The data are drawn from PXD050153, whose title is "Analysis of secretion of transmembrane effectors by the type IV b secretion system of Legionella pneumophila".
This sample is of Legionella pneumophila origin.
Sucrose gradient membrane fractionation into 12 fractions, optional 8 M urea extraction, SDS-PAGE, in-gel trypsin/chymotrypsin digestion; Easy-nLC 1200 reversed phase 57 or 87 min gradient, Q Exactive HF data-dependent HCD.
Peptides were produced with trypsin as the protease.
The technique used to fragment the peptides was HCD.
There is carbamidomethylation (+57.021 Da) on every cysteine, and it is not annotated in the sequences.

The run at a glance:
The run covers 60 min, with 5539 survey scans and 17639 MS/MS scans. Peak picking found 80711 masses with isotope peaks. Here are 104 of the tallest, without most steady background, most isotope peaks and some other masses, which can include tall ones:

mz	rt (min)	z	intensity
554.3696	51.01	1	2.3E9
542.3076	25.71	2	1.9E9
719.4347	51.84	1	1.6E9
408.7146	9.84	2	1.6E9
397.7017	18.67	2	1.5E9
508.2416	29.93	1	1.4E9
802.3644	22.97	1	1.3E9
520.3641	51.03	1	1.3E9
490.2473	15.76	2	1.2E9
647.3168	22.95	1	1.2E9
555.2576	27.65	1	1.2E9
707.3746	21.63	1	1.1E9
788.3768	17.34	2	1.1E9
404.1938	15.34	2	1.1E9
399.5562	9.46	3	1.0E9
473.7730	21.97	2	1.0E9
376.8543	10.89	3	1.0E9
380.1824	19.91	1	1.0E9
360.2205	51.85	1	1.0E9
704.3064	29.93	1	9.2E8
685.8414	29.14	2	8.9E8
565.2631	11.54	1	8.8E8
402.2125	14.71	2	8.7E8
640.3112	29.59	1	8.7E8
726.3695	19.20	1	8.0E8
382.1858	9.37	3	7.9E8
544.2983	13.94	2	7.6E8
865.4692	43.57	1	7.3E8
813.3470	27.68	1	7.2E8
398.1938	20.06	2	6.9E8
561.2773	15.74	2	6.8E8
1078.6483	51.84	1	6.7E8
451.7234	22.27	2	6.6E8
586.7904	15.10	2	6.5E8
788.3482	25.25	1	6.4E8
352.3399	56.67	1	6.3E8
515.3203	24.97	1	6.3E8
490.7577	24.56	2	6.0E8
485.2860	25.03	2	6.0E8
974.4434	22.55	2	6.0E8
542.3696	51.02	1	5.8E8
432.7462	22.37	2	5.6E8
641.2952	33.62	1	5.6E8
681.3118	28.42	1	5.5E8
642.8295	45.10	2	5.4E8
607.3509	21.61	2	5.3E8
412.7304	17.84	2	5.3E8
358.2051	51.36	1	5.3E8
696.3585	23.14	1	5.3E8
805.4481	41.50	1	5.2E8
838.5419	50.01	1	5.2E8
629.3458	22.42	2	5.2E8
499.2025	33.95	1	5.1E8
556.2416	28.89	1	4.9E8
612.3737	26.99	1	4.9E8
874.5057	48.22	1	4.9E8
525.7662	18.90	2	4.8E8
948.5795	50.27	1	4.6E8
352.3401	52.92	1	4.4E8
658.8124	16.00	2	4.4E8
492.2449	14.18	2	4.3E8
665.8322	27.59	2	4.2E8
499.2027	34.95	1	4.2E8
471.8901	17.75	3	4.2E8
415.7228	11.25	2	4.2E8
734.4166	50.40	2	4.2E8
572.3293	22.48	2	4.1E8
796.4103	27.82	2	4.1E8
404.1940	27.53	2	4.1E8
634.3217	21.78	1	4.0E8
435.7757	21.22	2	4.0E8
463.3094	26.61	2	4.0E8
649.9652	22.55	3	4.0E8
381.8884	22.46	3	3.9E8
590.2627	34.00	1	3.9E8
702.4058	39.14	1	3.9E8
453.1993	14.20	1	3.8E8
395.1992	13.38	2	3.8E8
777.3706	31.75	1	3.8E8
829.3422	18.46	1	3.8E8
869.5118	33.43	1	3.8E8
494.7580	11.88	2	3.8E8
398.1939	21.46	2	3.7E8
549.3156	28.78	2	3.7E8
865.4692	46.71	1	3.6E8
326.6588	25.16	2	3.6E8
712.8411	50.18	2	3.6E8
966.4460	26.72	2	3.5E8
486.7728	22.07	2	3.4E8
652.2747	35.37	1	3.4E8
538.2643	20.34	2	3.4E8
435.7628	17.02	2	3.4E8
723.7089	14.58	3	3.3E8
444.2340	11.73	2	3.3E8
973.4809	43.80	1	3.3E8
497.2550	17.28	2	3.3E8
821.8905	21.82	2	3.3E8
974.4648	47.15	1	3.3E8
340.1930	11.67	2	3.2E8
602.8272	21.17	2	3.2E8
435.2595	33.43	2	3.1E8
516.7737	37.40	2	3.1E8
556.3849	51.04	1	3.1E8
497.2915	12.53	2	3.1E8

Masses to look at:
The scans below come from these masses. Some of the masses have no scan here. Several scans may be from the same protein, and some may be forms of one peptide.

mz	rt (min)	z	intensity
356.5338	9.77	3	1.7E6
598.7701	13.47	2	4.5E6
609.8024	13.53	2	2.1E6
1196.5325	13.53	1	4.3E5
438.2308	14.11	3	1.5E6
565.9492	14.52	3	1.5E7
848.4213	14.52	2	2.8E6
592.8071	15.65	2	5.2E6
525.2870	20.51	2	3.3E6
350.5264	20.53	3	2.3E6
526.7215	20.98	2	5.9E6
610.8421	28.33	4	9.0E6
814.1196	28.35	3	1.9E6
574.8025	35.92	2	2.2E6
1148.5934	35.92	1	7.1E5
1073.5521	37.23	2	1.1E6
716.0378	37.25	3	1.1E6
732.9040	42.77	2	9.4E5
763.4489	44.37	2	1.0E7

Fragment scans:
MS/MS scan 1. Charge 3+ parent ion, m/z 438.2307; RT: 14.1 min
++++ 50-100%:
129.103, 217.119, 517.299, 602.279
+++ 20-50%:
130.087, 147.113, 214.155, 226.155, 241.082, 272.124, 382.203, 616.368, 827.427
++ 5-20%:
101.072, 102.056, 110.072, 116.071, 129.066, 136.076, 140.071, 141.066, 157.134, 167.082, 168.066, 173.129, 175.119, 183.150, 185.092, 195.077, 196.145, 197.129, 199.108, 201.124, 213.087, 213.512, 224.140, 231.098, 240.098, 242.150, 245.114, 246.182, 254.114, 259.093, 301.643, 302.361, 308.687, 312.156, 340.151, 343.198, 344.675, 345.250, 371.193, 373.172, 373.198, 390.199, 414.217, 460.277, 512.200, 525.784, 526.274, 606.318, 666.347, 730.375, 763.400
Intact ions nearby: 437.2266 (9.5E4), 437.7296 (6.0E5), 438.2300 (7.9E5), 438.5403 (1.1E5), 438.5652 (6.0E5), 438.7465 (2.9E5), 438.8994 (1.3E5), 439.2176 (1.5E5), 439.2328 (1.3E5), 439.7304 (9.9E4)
Labelled peaks: y1 +K = 147.113 | y3 +NE = 390.199 | y5 +PD = 602.279 | y5++ = 301.643 | y6 +K = 730.375 | y7 +P = 827.427 | y7++ = 414.217 | y10++ +E[Methyl]QL = 606.318 | b2 +TE[Methyl] = 245.114 | b3 +Q = 373.172 | y1-H2O = 129.103 | y1-NH3 = 130.087 | y9-H2O++ = 525.784 | y9-NH3++ = 526.274 | a2 = 217.119 | Q immonium = 101.072 | E immonium = 102.056
Possible peptides: {"TE[Methyl]QLPKPDNEK": "likely"}

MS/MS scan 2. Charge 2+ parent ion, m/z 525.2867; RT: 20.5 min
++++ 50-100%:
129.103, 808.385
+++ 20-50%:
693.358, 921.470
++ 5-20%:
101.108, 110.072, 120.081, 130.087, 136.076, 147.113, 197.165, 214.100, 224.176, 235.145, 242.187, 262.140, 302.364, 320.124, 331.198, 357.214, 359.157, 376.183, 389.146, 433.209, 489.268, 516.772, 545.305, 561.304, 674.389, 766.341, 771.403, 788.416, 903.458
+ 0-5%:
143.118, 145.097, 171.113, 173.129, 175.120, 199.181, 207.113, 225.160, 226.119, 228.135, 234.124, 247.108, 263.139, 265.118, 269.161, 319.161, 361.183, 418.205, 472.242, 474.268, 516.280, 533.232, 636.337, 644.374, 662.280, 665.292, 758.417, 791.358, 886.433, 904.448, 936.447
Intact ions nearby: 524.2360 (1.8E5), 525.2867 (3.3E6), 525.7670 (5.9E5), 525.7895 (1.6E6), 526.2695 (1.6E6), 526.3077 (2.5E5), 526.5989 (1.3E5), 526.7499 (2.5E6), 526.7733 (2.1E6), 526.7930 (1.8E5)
Labelled peaks: y1 +K = 147.113 | y2 +D = 262.140 | y3 +N = 376.183 | y4 +L = 489.268 | y5 +F = 636.337 | y6 +G = 693.358 | y7 +D = 808.385 | y8 +L = 921.470 | b2 +KL = 242.187 | b3 +D = 357.214 | b5 +GF = 561.304 | b6 +L = 674.389 | b8 +ND = 903.458 | y1-H2O = 129.103 | y1-NH3 = 130.087 | y3-NH3 = 359.157 | y4-NH3 = 472.242 | y7-NH3 = 791.358 | y8-NH3 = 904.448 | b2-H2O = 224.176 | b2-NH3 = 225.160 | b7-NH3 = 771.403 | b8-NH3 = 886.433 | a1 = 101.108 | parent-H2O++ = 516.280 | parent-NH3++ = 516.772 | LN internal = 228.135 | DGF internal = 320.124 | LDGF internal = 433.209 | F immonium = 120.081
Possible peptides: {"KLDGFLNDK": "near certain"}

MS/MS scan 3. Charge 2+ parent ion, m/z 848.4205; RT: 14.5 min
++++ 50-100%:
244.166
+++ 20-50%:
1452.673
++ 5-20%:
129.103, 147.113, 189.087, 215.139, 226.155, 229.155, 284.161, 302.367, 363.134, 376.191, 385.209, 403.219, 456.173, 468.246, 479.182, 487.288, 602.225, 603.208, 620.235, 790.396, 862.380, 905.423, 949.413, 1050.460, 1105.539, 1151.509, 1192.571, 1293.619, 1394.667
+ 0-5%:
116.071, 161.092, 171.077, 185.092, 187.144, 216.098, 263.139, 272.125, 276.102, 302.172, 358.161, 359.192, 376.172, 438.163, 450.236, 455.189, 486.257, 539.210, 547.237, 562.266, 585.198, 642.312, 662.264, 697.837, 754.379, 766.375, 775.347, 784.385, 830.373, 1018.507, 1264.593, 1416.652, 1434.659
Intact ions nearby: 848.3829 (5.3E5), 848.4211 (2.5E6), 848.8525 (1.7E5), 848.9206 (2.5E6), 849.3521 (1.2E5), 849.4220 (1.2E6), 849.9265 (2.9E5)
Labelled peaks: y1 +K = 147.113 | y2 +P = 244.166 | y3 +D = 359.192 | y4 +K = 487.288 | y7 +STD = 790.396 | y8 +D = 905.423 | y9 +L = 1018.507 | y10 +S = 1105.539 | y11 +S = 1192.571 | y12 +T = 1293.619 | y13 +T = 1394.667 | y13++ = 697.837 | y14++ +I = 754.379 | b2 +ST = 189.087 | b3 +I = 302.172 | b4 +T = 403.219 | b14 = 1452.673 | y1-H2O = 129.103 | y2-H2O = 226.155 | b2-H2O = 171.077 | b3-H2O = 284.161 | b4-H2O = 385.209 | b5-H2O = 486.257 | b14-H2O = 1434.659 | a2 = 161.092 | TI-CO internal = 187.144 | TI internal = 215.139
Possible peptides: {"STITTSSLDSTDKDPK": "near certain"}

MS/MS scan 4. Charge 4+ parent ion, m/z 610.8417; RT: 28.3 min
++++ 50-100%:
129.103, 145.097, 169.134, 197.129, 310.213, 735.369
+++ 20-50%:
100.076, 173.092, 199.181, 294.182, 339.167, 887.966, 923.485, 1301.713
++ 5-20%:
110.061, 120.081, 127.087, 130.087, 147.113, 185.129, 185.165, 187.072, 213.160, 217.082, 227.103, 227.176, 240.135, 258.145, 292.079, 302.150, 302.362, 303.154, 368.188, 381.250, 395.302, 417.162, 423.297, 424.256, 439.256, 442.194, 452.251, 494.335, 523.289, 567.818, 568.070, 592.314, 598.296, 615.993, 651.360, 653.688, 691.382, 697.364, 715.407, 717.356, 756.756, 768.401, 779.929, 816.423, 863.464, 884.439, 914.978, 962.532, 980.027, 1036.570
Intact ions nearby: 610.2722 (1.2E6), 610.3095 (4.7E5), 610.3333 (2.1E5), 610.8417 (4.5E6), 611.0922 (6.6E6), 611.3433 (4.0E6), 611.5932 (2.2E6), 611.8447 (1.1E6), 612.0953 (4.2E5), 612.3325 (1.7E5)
Labelled peaks: y1 +K = 147.113 | y2 +F = 294.182 | y6 = 735.369 | y6++ = 368.188 | y7 +K = 863.464 | y8 +V = 962.532 | y11 +PEI = 1301.713 | y11++ = 651.360 | y12++ +K = 715.407 | y13++ +E = 779.929 | y15++ +SE = 887.966 | y15+++ = 592.314 | y16++ +A = 923.485 | y16+++ = 615.993 | y17++ +I = 980.027 | y17+++ = 653.688 | y18++ +L = 1036.570 | y18+++ = 691.382 | y20+++ +PV = 756.756 | y20++++ = 567.818 | b2 +AT = 173.092 | y1-H2O = 129.103 | y1-NH3 = 130.087 | y6-H2O = 717.356 | y16-NH3++ = 914.978 | a2 = 145.097 | PVL internal = 310.213 | ASEE internal = 417.162 | PVLI internal = 423.297 | PEIV internal = 439.256 | PTNE internal = 442.194 | PVLIA internal = 494.335 | F immonium = 120.081 | y20++++ M+1 = 568.070
Possible peptides: {"ATPVLIASEEKPEIVKPTNEFK": "near certain"}

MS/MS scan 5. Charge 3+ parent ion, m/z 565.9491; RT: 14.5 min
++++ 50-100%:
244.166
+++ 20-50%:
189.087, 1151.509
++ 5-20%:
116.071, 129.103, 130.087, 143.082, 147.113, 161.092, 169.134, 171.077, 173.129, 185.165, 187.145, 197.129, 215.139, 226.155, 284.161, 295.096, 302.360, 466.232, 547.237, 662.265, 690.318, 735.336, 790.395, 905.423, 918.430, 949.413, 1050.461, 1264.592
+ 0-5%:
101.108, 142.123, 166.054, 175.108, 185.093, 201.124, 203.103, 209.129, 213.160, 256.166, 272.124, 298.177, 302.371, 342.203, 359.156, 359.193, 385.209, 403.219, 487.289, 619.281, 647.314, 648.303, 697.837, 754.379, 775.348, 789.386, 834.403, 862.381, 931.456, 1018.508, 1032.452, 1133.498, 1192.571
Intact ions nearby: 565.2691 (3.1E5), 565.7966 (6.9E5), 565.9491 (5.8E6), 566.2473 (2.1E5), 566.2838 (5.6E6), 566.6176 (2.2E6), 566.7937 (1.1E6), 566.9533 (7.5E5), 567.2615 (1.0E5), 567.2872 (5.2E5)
Same neutral mass as scan 3, at another charge and at about the same time. The peaks in common include that scan's y3, y4, y7, y8, y9, y11, y13++ and y14++.
Labelled peaks: y1 +K = 147.113 | y2 +P = 244.166 | y3 +D = 359.193 | y4 +K = 487.289 | y7 +STD = 790.395 | y8 +D = 905.423 | y9 +L = 1018.508 | y11 +SS = 1192.571 | y12++ +T = 647.314 | y13++ +T = 697.837 | y14++ +I = 754.379 | b2 +ST = 189.087 | b4 +IT = 403.219 | y1-H2O = 129.103 | y1-NH3 = 130.087 | y2-H2O = 226.155 | b2-H2O = 171.077 | b3-H2O = 284.161 | b4-H2O = 385.209 | a2 = 161.092 | SL-CO internal = 173.129 | TT-CO internal = 175.108 | TT-H2O internal = 185.093 | TI-CO internal = 187.145 | TI-H2O internal = 197.129 | SL internal = 201.124 | TT internal = 203.103 | TI internal = 215.139 | DKD internal = 359.156 | K immonium = 101.108
Possible peptides: {"STITTSSLDSTDKDPK": "near certain"}

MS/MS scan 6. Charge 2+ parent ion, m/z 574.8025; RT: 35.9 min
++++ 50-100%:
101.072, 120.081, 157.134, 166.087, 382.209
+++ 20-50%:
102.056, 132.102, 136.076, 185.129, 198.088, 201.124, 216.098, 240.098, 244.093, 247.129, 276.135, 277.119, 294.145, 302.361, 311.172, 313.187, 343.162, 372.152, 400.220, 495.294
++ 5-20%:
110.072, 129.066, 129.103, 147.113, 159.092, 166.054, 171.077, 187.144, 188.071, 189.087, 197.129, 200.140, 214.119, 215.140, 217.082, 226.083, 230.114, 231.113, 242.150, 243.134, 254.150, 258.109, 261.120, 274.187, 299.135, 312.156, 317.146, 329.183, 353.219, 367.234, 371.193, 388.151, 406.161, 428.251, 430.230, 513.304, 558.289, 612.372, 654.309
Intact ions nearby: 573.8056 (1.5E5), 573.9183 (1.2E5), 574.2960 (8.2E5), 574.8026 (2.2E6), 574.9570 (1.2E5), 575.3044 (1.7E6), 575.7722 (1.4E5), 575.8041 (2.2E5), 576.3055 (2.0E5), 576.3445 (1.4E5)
Labelled peaks: y1 +F = 166.087 | y2 +Q = 294.145 | b2 +AI = 185.129 | b3 +Q = 313.187 | b4 +S = 400.220 | b5 +I = 513.304 | b6 +V = 612.372 | y2-H2O = 276.135 | y2-NH3 = 277.119 | y3-NH3 = 406.161 | b4-H2O = 382.209 | b5-H2O = 495.294 | a2 = 157.134 | IQS-H2O internal = 311.172 | IQS internal = 329.183 | VNE internal = 343.162 | NEQ internal = 372.152 | QSIV internal = 428.251 | Q immonium = 101.072 | E immonium = 102.056 | F immonium = 120.081
Possible peptides: {"AIQSIVNEQF": "near certain"}

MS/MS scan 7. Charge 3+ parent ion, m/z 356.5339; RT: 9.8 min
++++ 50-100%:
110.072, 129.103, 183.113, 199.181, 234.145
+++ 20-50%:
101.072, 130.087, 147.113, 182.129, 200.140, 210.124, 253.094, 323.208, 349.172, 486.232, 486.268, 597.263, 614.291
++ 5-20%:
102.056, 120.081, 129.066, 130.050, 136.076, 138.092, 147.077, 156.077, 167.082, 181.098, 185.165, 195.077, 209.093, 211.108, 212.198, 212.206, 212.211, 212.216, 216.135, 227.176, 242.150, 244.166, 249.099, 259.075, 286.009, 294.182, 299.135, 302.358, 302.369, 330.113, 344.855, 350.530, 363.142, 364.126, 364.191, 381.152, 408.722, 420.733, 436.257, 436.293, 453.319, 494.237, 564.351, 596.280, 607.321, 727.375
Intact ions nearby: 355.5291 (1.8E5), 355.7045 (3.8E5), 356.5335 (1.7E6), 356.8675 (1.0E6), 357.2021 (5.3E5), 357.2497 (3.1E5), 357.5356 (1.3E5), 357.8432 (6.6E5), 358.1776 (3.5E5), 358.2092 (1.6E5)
Labelled peaks: y1 +K = 147.113 | y2 +S = 234.145 | y3 +D = 349.172 | y4 +H = 486.232 | y5 +Q = 614.291 | y6 +I = 727.375 | y6++ = 364.191 | y7++ +L = 420.733 | y1-H2O = 129.103 | y1-NH3 = 130.087 | y2-H2O = 216.135 | y5-H2O = 596.280 | y5-NH3 = 597.263 | y5-NH3++ = 299.135 | b2-H2O = 210.124 | b2-NH3 = 211.108 | b3-H2O = 323.208 | b4-H2O = 436.293 | b5-H2O = 564.351 | b7-H2O++ = 408.722 | a1 = 101.072 | a2 = 200.140 | parent-H2O+++ = 350.530 | LI-CO internal = 199.181 | LI internal = 227.176 | IQ internal = 242.150 | HD internal = 253.094 | QHD internal = 381.152 | IQHD internal = 494.237 | H immonium = 110.072
Possible peptides: {"QVLIQHDSK": "near certain"}

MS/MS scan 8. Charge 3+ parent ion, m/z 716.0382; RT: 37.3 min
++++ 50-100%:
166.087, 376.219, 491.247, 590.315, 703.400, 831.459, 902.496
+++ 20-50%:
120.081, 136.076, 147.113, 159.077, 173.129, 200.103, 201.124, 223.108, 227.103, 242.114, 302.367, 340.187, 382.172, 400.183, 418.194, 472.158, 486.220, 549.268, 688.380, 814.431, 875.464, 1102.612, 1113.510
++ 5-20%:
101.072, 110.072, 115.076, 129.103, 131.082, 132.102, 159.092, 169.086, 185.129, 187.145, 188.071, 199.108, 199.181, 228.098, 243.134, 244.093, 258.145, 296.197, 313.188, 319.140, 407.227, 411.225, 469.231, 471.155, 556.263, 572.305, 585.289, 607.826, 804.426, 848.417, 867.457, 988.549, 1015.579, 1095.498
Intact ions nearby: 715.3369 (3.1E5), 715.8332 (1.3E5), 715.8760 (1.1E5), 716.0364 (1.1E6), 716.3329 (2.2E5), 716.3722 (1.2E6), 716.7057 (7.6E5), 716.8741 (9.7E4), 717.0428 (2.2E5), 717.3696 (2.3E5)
Labelled peaks: y1 +K = 147.113 | y3 +TQ = 376.219 | y4 +D = 491.247 | y5 +V = 590.315 | y6 +I = 703.400 | y7 +Q = 831.459 | y8 +A = 902.496 | y9 +L = 1015.579 | y10 +S = 1102.612 | b2 +AS = 159.077 | b5 +TGT = 418.194 | y1-H2O = 129.103 | y2-NH3 = 258.145 | y5-H2O = 572.305 | y7-NH3 = 814.431 | y7-H2O++ = 407.227 | b3-H2O = 242.114 | b5-H2O = 400.183 | b12-H2O = 1113.510 | a2 = 131.082 | SL-CO internal = 173.129 | LA internal = 185.129 | TP internal = 199.108 | AQ internal = 200.103 | SL internal = 201.124 | PE internal = 227.103 | EI internal = 243.134 | LAQ internal = 313.188 | PEI internal = 340.187 | PEIE internal = 469.231 | PEIES internal = 556.263 | Q immonium = 101.072
Possible peptides: {"ASTGTPEIESASLAQIVDTQK": "near certain"}

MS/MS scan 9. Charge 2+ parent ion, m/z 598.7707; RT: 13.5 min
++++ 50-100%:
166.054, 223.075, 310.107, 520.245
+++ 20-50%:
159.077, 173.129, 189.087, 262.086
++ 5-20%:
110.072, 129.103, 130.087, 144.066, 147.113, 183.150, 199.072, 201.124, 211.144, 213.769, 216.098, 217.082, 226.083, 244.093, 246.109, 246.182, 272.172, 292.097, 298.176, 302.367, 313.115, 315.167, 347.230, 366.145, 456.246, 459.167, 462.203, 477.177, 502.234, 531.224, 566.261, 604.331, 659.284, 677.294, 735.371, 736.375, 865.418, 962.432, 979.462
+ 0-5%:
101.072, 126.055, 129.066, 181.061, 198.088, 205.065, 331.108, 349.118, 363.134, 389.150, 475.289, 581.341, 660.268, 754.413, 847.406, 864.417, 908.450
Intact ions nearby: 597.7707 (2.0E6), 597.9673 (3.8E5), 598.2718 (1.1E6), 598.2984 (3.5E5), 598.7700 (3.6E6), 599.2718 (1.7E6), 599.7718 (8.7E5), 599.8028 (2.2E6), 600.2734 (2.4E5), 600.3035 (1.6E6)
Labelled peaks: y1 +K = 147.113 | y2 +V = 246.182 | y3 +T = 347.230 | y4 +Q = 475.289 | y5 +E = 604.331 | y6 +M = 735.371 | y7 +E = 864.417 | b2 +DT = 217.082 | y1-H2O = 129.103 | y1-NH3 = 130.087 | b2-H2O = 199.072 | b3-H2O = 313.115 | a2 = 189.087 | Q immonium = 101.072 | y6 M+1 = 736.375 | y7 M+1 = 865.418
Possible peptides: {"DTNEMEQTVK at M+2": "very likely"}

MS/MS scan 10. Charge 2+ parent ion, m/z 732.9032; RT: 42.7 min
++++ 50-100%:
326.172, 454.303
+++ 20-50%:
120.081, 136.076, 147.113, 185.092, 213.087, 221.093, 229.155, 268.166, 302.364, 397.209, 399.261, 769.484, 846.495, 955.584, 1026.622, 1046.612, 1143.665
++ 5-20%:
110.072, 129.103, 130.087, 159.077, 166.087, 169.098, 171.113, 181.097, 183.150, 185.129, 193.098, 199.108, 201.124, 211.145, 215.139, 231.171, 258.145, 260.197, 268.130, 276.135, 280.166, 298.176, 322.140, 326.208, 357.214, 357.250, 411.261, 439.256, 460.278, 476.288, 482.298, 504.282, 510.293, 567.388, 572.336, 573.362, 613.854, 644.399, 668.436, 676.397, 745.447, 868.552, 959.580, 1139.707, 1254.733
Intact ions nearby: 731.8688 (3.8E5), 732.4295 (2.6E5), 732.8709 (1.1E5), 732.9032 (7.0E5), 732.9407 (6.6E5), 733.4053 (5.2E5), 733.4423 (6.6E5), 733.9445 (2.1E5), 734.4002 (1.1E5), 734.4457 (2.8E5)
Labelled peaks: y1 +K = 147.113 | y2 +L = 260.197 | y4 +AE = 460.278 | y5 +L = 573.362 | y6 +A = 644.399 | y7 +T = 745.447 | y8 +T = 846.495 | y9 +I = 959.580 | y10 +S = 1046.612 | y11 +P = 1143.665 | y11++ = 572.336 | b2 +YG = 221.093 | b3 +T = 322.140 | y1-H2O = 129.103 | y1-NH3 = 130.087 | y12-H2O++ = 613.854 | a2 = 193.098 | PSI-H2O internal = 280.166 | PSI internal = 298.176 | TALA internal = 357.214 | Y immonium = 136.076
Possible peptides: {"YGTPSITTALAELK": "near certain"}
Likely interfering peptide: LPDLASVTTLPPIK, 2+, precursor 732.94. Ions: b2 = 211.145 | b3 = 326.172 | y3 = 357.250 | b4 = 439.256 | y4 = 454.303 | b5 = 510.293 | y5 = 567.388 | y6 = 668.436 | y7 = 769.484 | y8 = 868.552 | y9 = 955.584 | y10 = 1026.622 | y11 = 1139.707 | y12 = 1254.733

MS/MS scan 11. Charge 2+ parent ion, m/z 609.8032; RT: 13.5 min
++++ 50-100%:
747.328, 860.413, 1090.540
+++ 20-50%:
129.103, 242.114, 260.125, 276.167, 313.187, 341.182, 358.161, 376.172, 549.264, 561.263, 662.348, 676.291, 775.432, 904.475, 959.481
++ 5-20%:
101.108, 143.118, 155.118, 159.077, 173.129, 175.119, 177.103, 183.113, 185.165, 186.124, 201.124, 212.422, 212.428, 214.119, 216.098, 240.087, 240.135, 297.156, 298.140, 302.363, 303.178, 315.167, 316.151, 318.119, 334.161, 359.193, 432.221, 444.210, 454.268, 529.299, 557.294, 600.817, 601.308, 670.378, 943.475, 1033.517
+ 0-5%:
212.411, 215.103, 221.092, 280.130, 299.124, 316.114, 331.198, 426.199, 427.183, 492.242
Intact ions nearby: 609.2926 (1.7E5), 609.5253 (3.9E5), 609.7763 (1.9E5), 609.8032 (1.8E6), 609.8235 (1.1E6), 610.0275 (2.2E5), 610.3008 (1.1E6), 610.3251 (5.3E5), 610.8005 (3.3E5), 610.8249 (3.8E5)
Labelled peaks: y1 +R = 175.119 | y2 +Q = 303.178 | y3 +E = 432.221 | y4 +E = 561.263 | y5 +D = 676.291 | y6 +A = 747.328 | y7 +I = 860.413 | y8 +V = 959.481 | b2 +TG = 159.077 | b3 +T = 260.125 | b4 +V = 359.193 | b3-H2O = 242.114 | b4-H2O = 341.182 | b5-H2O = 454.268 | a4 = 331.198 | ADE internal = 316.114
Possible peptides: {"TGTVIADEEQR": "near certain"}

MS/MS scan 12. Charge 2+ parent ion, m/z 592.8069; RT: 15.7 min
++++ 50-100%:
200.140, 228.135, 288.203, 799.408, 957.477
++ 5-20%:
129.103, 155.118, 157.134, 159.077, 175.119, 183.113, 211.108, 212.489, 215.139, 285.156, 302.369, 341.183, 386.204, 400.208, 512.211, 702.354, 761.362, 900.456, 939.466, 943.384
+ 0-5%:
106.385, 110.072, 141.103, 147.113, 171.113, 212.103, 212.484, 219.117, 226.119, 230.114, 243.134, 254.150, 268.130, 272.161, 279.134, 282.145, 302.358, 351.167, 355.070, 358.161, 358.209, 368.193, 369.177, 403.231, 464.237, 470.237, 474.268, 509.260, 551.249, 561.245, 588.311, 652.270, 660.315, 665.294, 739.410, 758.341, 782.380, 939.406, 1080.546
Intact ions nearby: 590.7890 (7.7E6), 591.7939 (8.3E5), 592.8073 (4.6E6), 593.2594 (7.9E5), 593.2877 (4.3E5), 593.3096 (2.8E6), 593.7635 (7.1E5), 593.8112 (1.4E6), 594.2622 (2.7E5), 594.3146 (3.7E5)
Labelled peaks: y1 +R = 175.119 | y2 +I = 288.203 | y3 +D = 403.231 | y4 +A = 474.268 | y5 +N = 588.311 | y6 +N = 702.354 | y7 +P = 799.408 | y7++ = 400.208 | y8 +T = 900.456 | y9 +G = 957.477 | b2 +NL = 228.135 | b3 +G = 285.156 | b4 +T = 386.204 | b8 = 782.380 | y9-H2O = 939.466 | y9-H2O++ = 470.237 | b2-NH3 = 211.108 | b3-NH3 = 268.130 | b4-H2O = 368.193 | b4-NH3 = 369.177 | a2 = 200.140 | a4 = 358.209 | GT internal = 159.077 | LG internal = 171.113 | PN internal = 212.103 | LGT-H2O internal = 254.150 | LGT internal = 272.161 | PNNAD internal = 512.211
Possible peptides: {"NLGTPNNADIR": "near certain"}

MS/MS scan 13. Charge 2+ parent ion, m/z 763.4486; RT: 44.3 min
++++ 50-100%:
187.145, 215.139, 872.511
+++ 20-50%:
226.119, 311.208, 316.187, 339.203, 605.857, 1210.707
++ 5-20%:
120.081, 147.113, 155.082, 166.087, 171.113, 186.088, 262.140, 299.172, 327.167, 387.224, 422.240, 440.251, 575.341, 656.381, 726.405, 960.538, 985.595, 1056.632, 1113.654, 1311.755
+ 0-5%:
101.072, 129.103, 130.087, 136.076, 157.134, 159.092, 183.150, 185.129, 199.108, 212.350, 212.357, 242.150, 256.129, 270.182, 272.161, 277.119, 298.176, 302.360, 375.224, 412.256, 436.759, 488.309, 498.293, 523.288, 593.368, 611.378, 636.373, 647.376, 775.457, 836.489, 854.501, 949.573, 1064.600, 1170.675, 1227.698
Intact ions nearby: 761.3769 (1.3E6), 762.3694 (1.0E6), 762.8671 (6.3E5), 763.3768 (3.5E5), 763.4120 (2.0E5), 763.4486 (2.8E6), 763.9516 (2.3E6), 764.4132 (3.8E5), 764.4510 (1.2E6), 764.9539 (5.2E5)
Labelled peaks: y1 +K = 147.113 | y2 +D = 262.140 | y3 +L = 375.224 | y4 +L = 488.309 | y5 +S = 575.341 | y7 +SL = 775.457 | y8 +P = 872.511 | y8++ = 436.759 | y9 +L = 985.595 | y10 +A = 1056.632 | y11 +G = 1113.654 | y12 +P = 1210.707 | y12++ = 605.857 | y13 +T = 1311.755 | y13++ = 656.381 | b2 +TI = 215.139 | b3 +T = 316.187 | y1-H2O = 129.103 | y1-NH3 = 130.087 | y8-H2O = 854.501 | y13-H2O++ = 647.376 | b3-H2O = 298.176 | b6-H2O = 523.288 | b7-H2O = 636.373 | a2 = 187.145 | PG internal = 155.082 | AL-CO internal = 157.134 | TP-CO internal = 171.113 | AL internal = 185.129 | TP internal = 199.108 | PGA internal = 226.119 | GAL internal = 242.150 | TPG internal = 256.129 | TPGA internal = 327.167 | PGAL internal = 339.203 | PSLSL internal = 498.293 | PSLSLL internal = 611.378
Possible peptides: {"TITPGALPSLSLLDK": "near certain"}

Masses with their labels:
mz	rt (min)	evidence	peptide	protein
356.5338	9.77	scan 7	QVLIQHDSK	Inclusion membrane protein A (A0AAN5PIM6)
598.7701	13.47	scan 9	DTNEMEQTVK at M+2	Inclusion membrane protein A (A0AAN5PIM6)
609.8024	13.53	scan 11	TGTVIADEEQR	Inclusion membrane protein A (A0AAN5PIM6)
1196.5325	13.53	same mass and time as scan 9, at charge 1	DTNEMEQTVK at M+2	Inclusion membrane protein A (A0AAN5PIM6)
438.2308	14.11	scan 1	TE[Methyl]QLPKPDNEK (uncertain)	DNA translocase FtsK (A0A129WBF9), if the peptide is right
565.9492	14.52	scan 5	STITTSSLDSTDKDPK	Inclusion membrane protein A (A0AAN5PIM6)
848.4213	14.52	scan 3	STITTSSLDSTDKDPK	Inclusion membrane protein A (A0AAN5PIM6)
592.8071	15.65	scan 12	NLGTPNNADIR	hemH
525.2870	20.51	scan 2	KLDGFLNDK	Inclusion membrane protein A (A0AAN5PIM6)
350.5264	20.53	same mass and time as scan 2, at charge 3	KLDGFLNDK	Inclusion membrane protein A (A0AAN5PIM6)
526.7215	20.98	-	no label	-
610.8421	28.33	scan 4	ATPVLIASEEKPEIVKPTNEFK	DNA translocase FtsK (A0A129WBF9)
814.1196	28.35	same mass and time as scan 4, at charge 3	ATPVLIASEEKPEIVKPTNEFK	DNA translocase FtsK (A0A129WBF9)
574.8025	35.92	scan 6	AIQSIVNEQF	hemH
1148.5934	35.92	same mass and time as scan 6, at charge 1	AIQSIVNEQF	hemH
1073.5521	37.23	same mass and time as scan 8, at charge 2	ASTGTPEIESASLAQIVDTQK	Inclusion membrane protein A (A0AAN5PIM6)
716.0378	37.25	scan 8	ASTGTPEIESASLAQIVDTQK	Inclusion membrane protein A (A0AAN5PIM6)
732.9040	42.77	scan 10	YGTPSITTALAELK	hemH
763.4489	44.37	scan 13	TITPGALPSLSLLDK	DNA translocase FtsK (A0A129WBF9)

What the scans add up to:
- Scans 2, 3, 5, 7, 8, 9 and 11: 6 peptides of Inclusion membrane protein A (JBJ86_05480, A0AAN5PIM6). These scans cover residues 9-54, 217-226, 296-306 and 312-320 of its 425 residues.
- Scans 4 and 13: 2 peptides of DNA translocase FtsK (JBJ86_14875, A0A129WBF9). These scans cover residues 264-285 and 292-306 of its 794 residues. Scan 1 may belong here too.
- Scans 6, 10 and 12: 3 peptides of Ferrochelatase (hemH, Q5ZYE7). These scans cover residues 9-19, 100-113 and 322-331 of its 331 residues.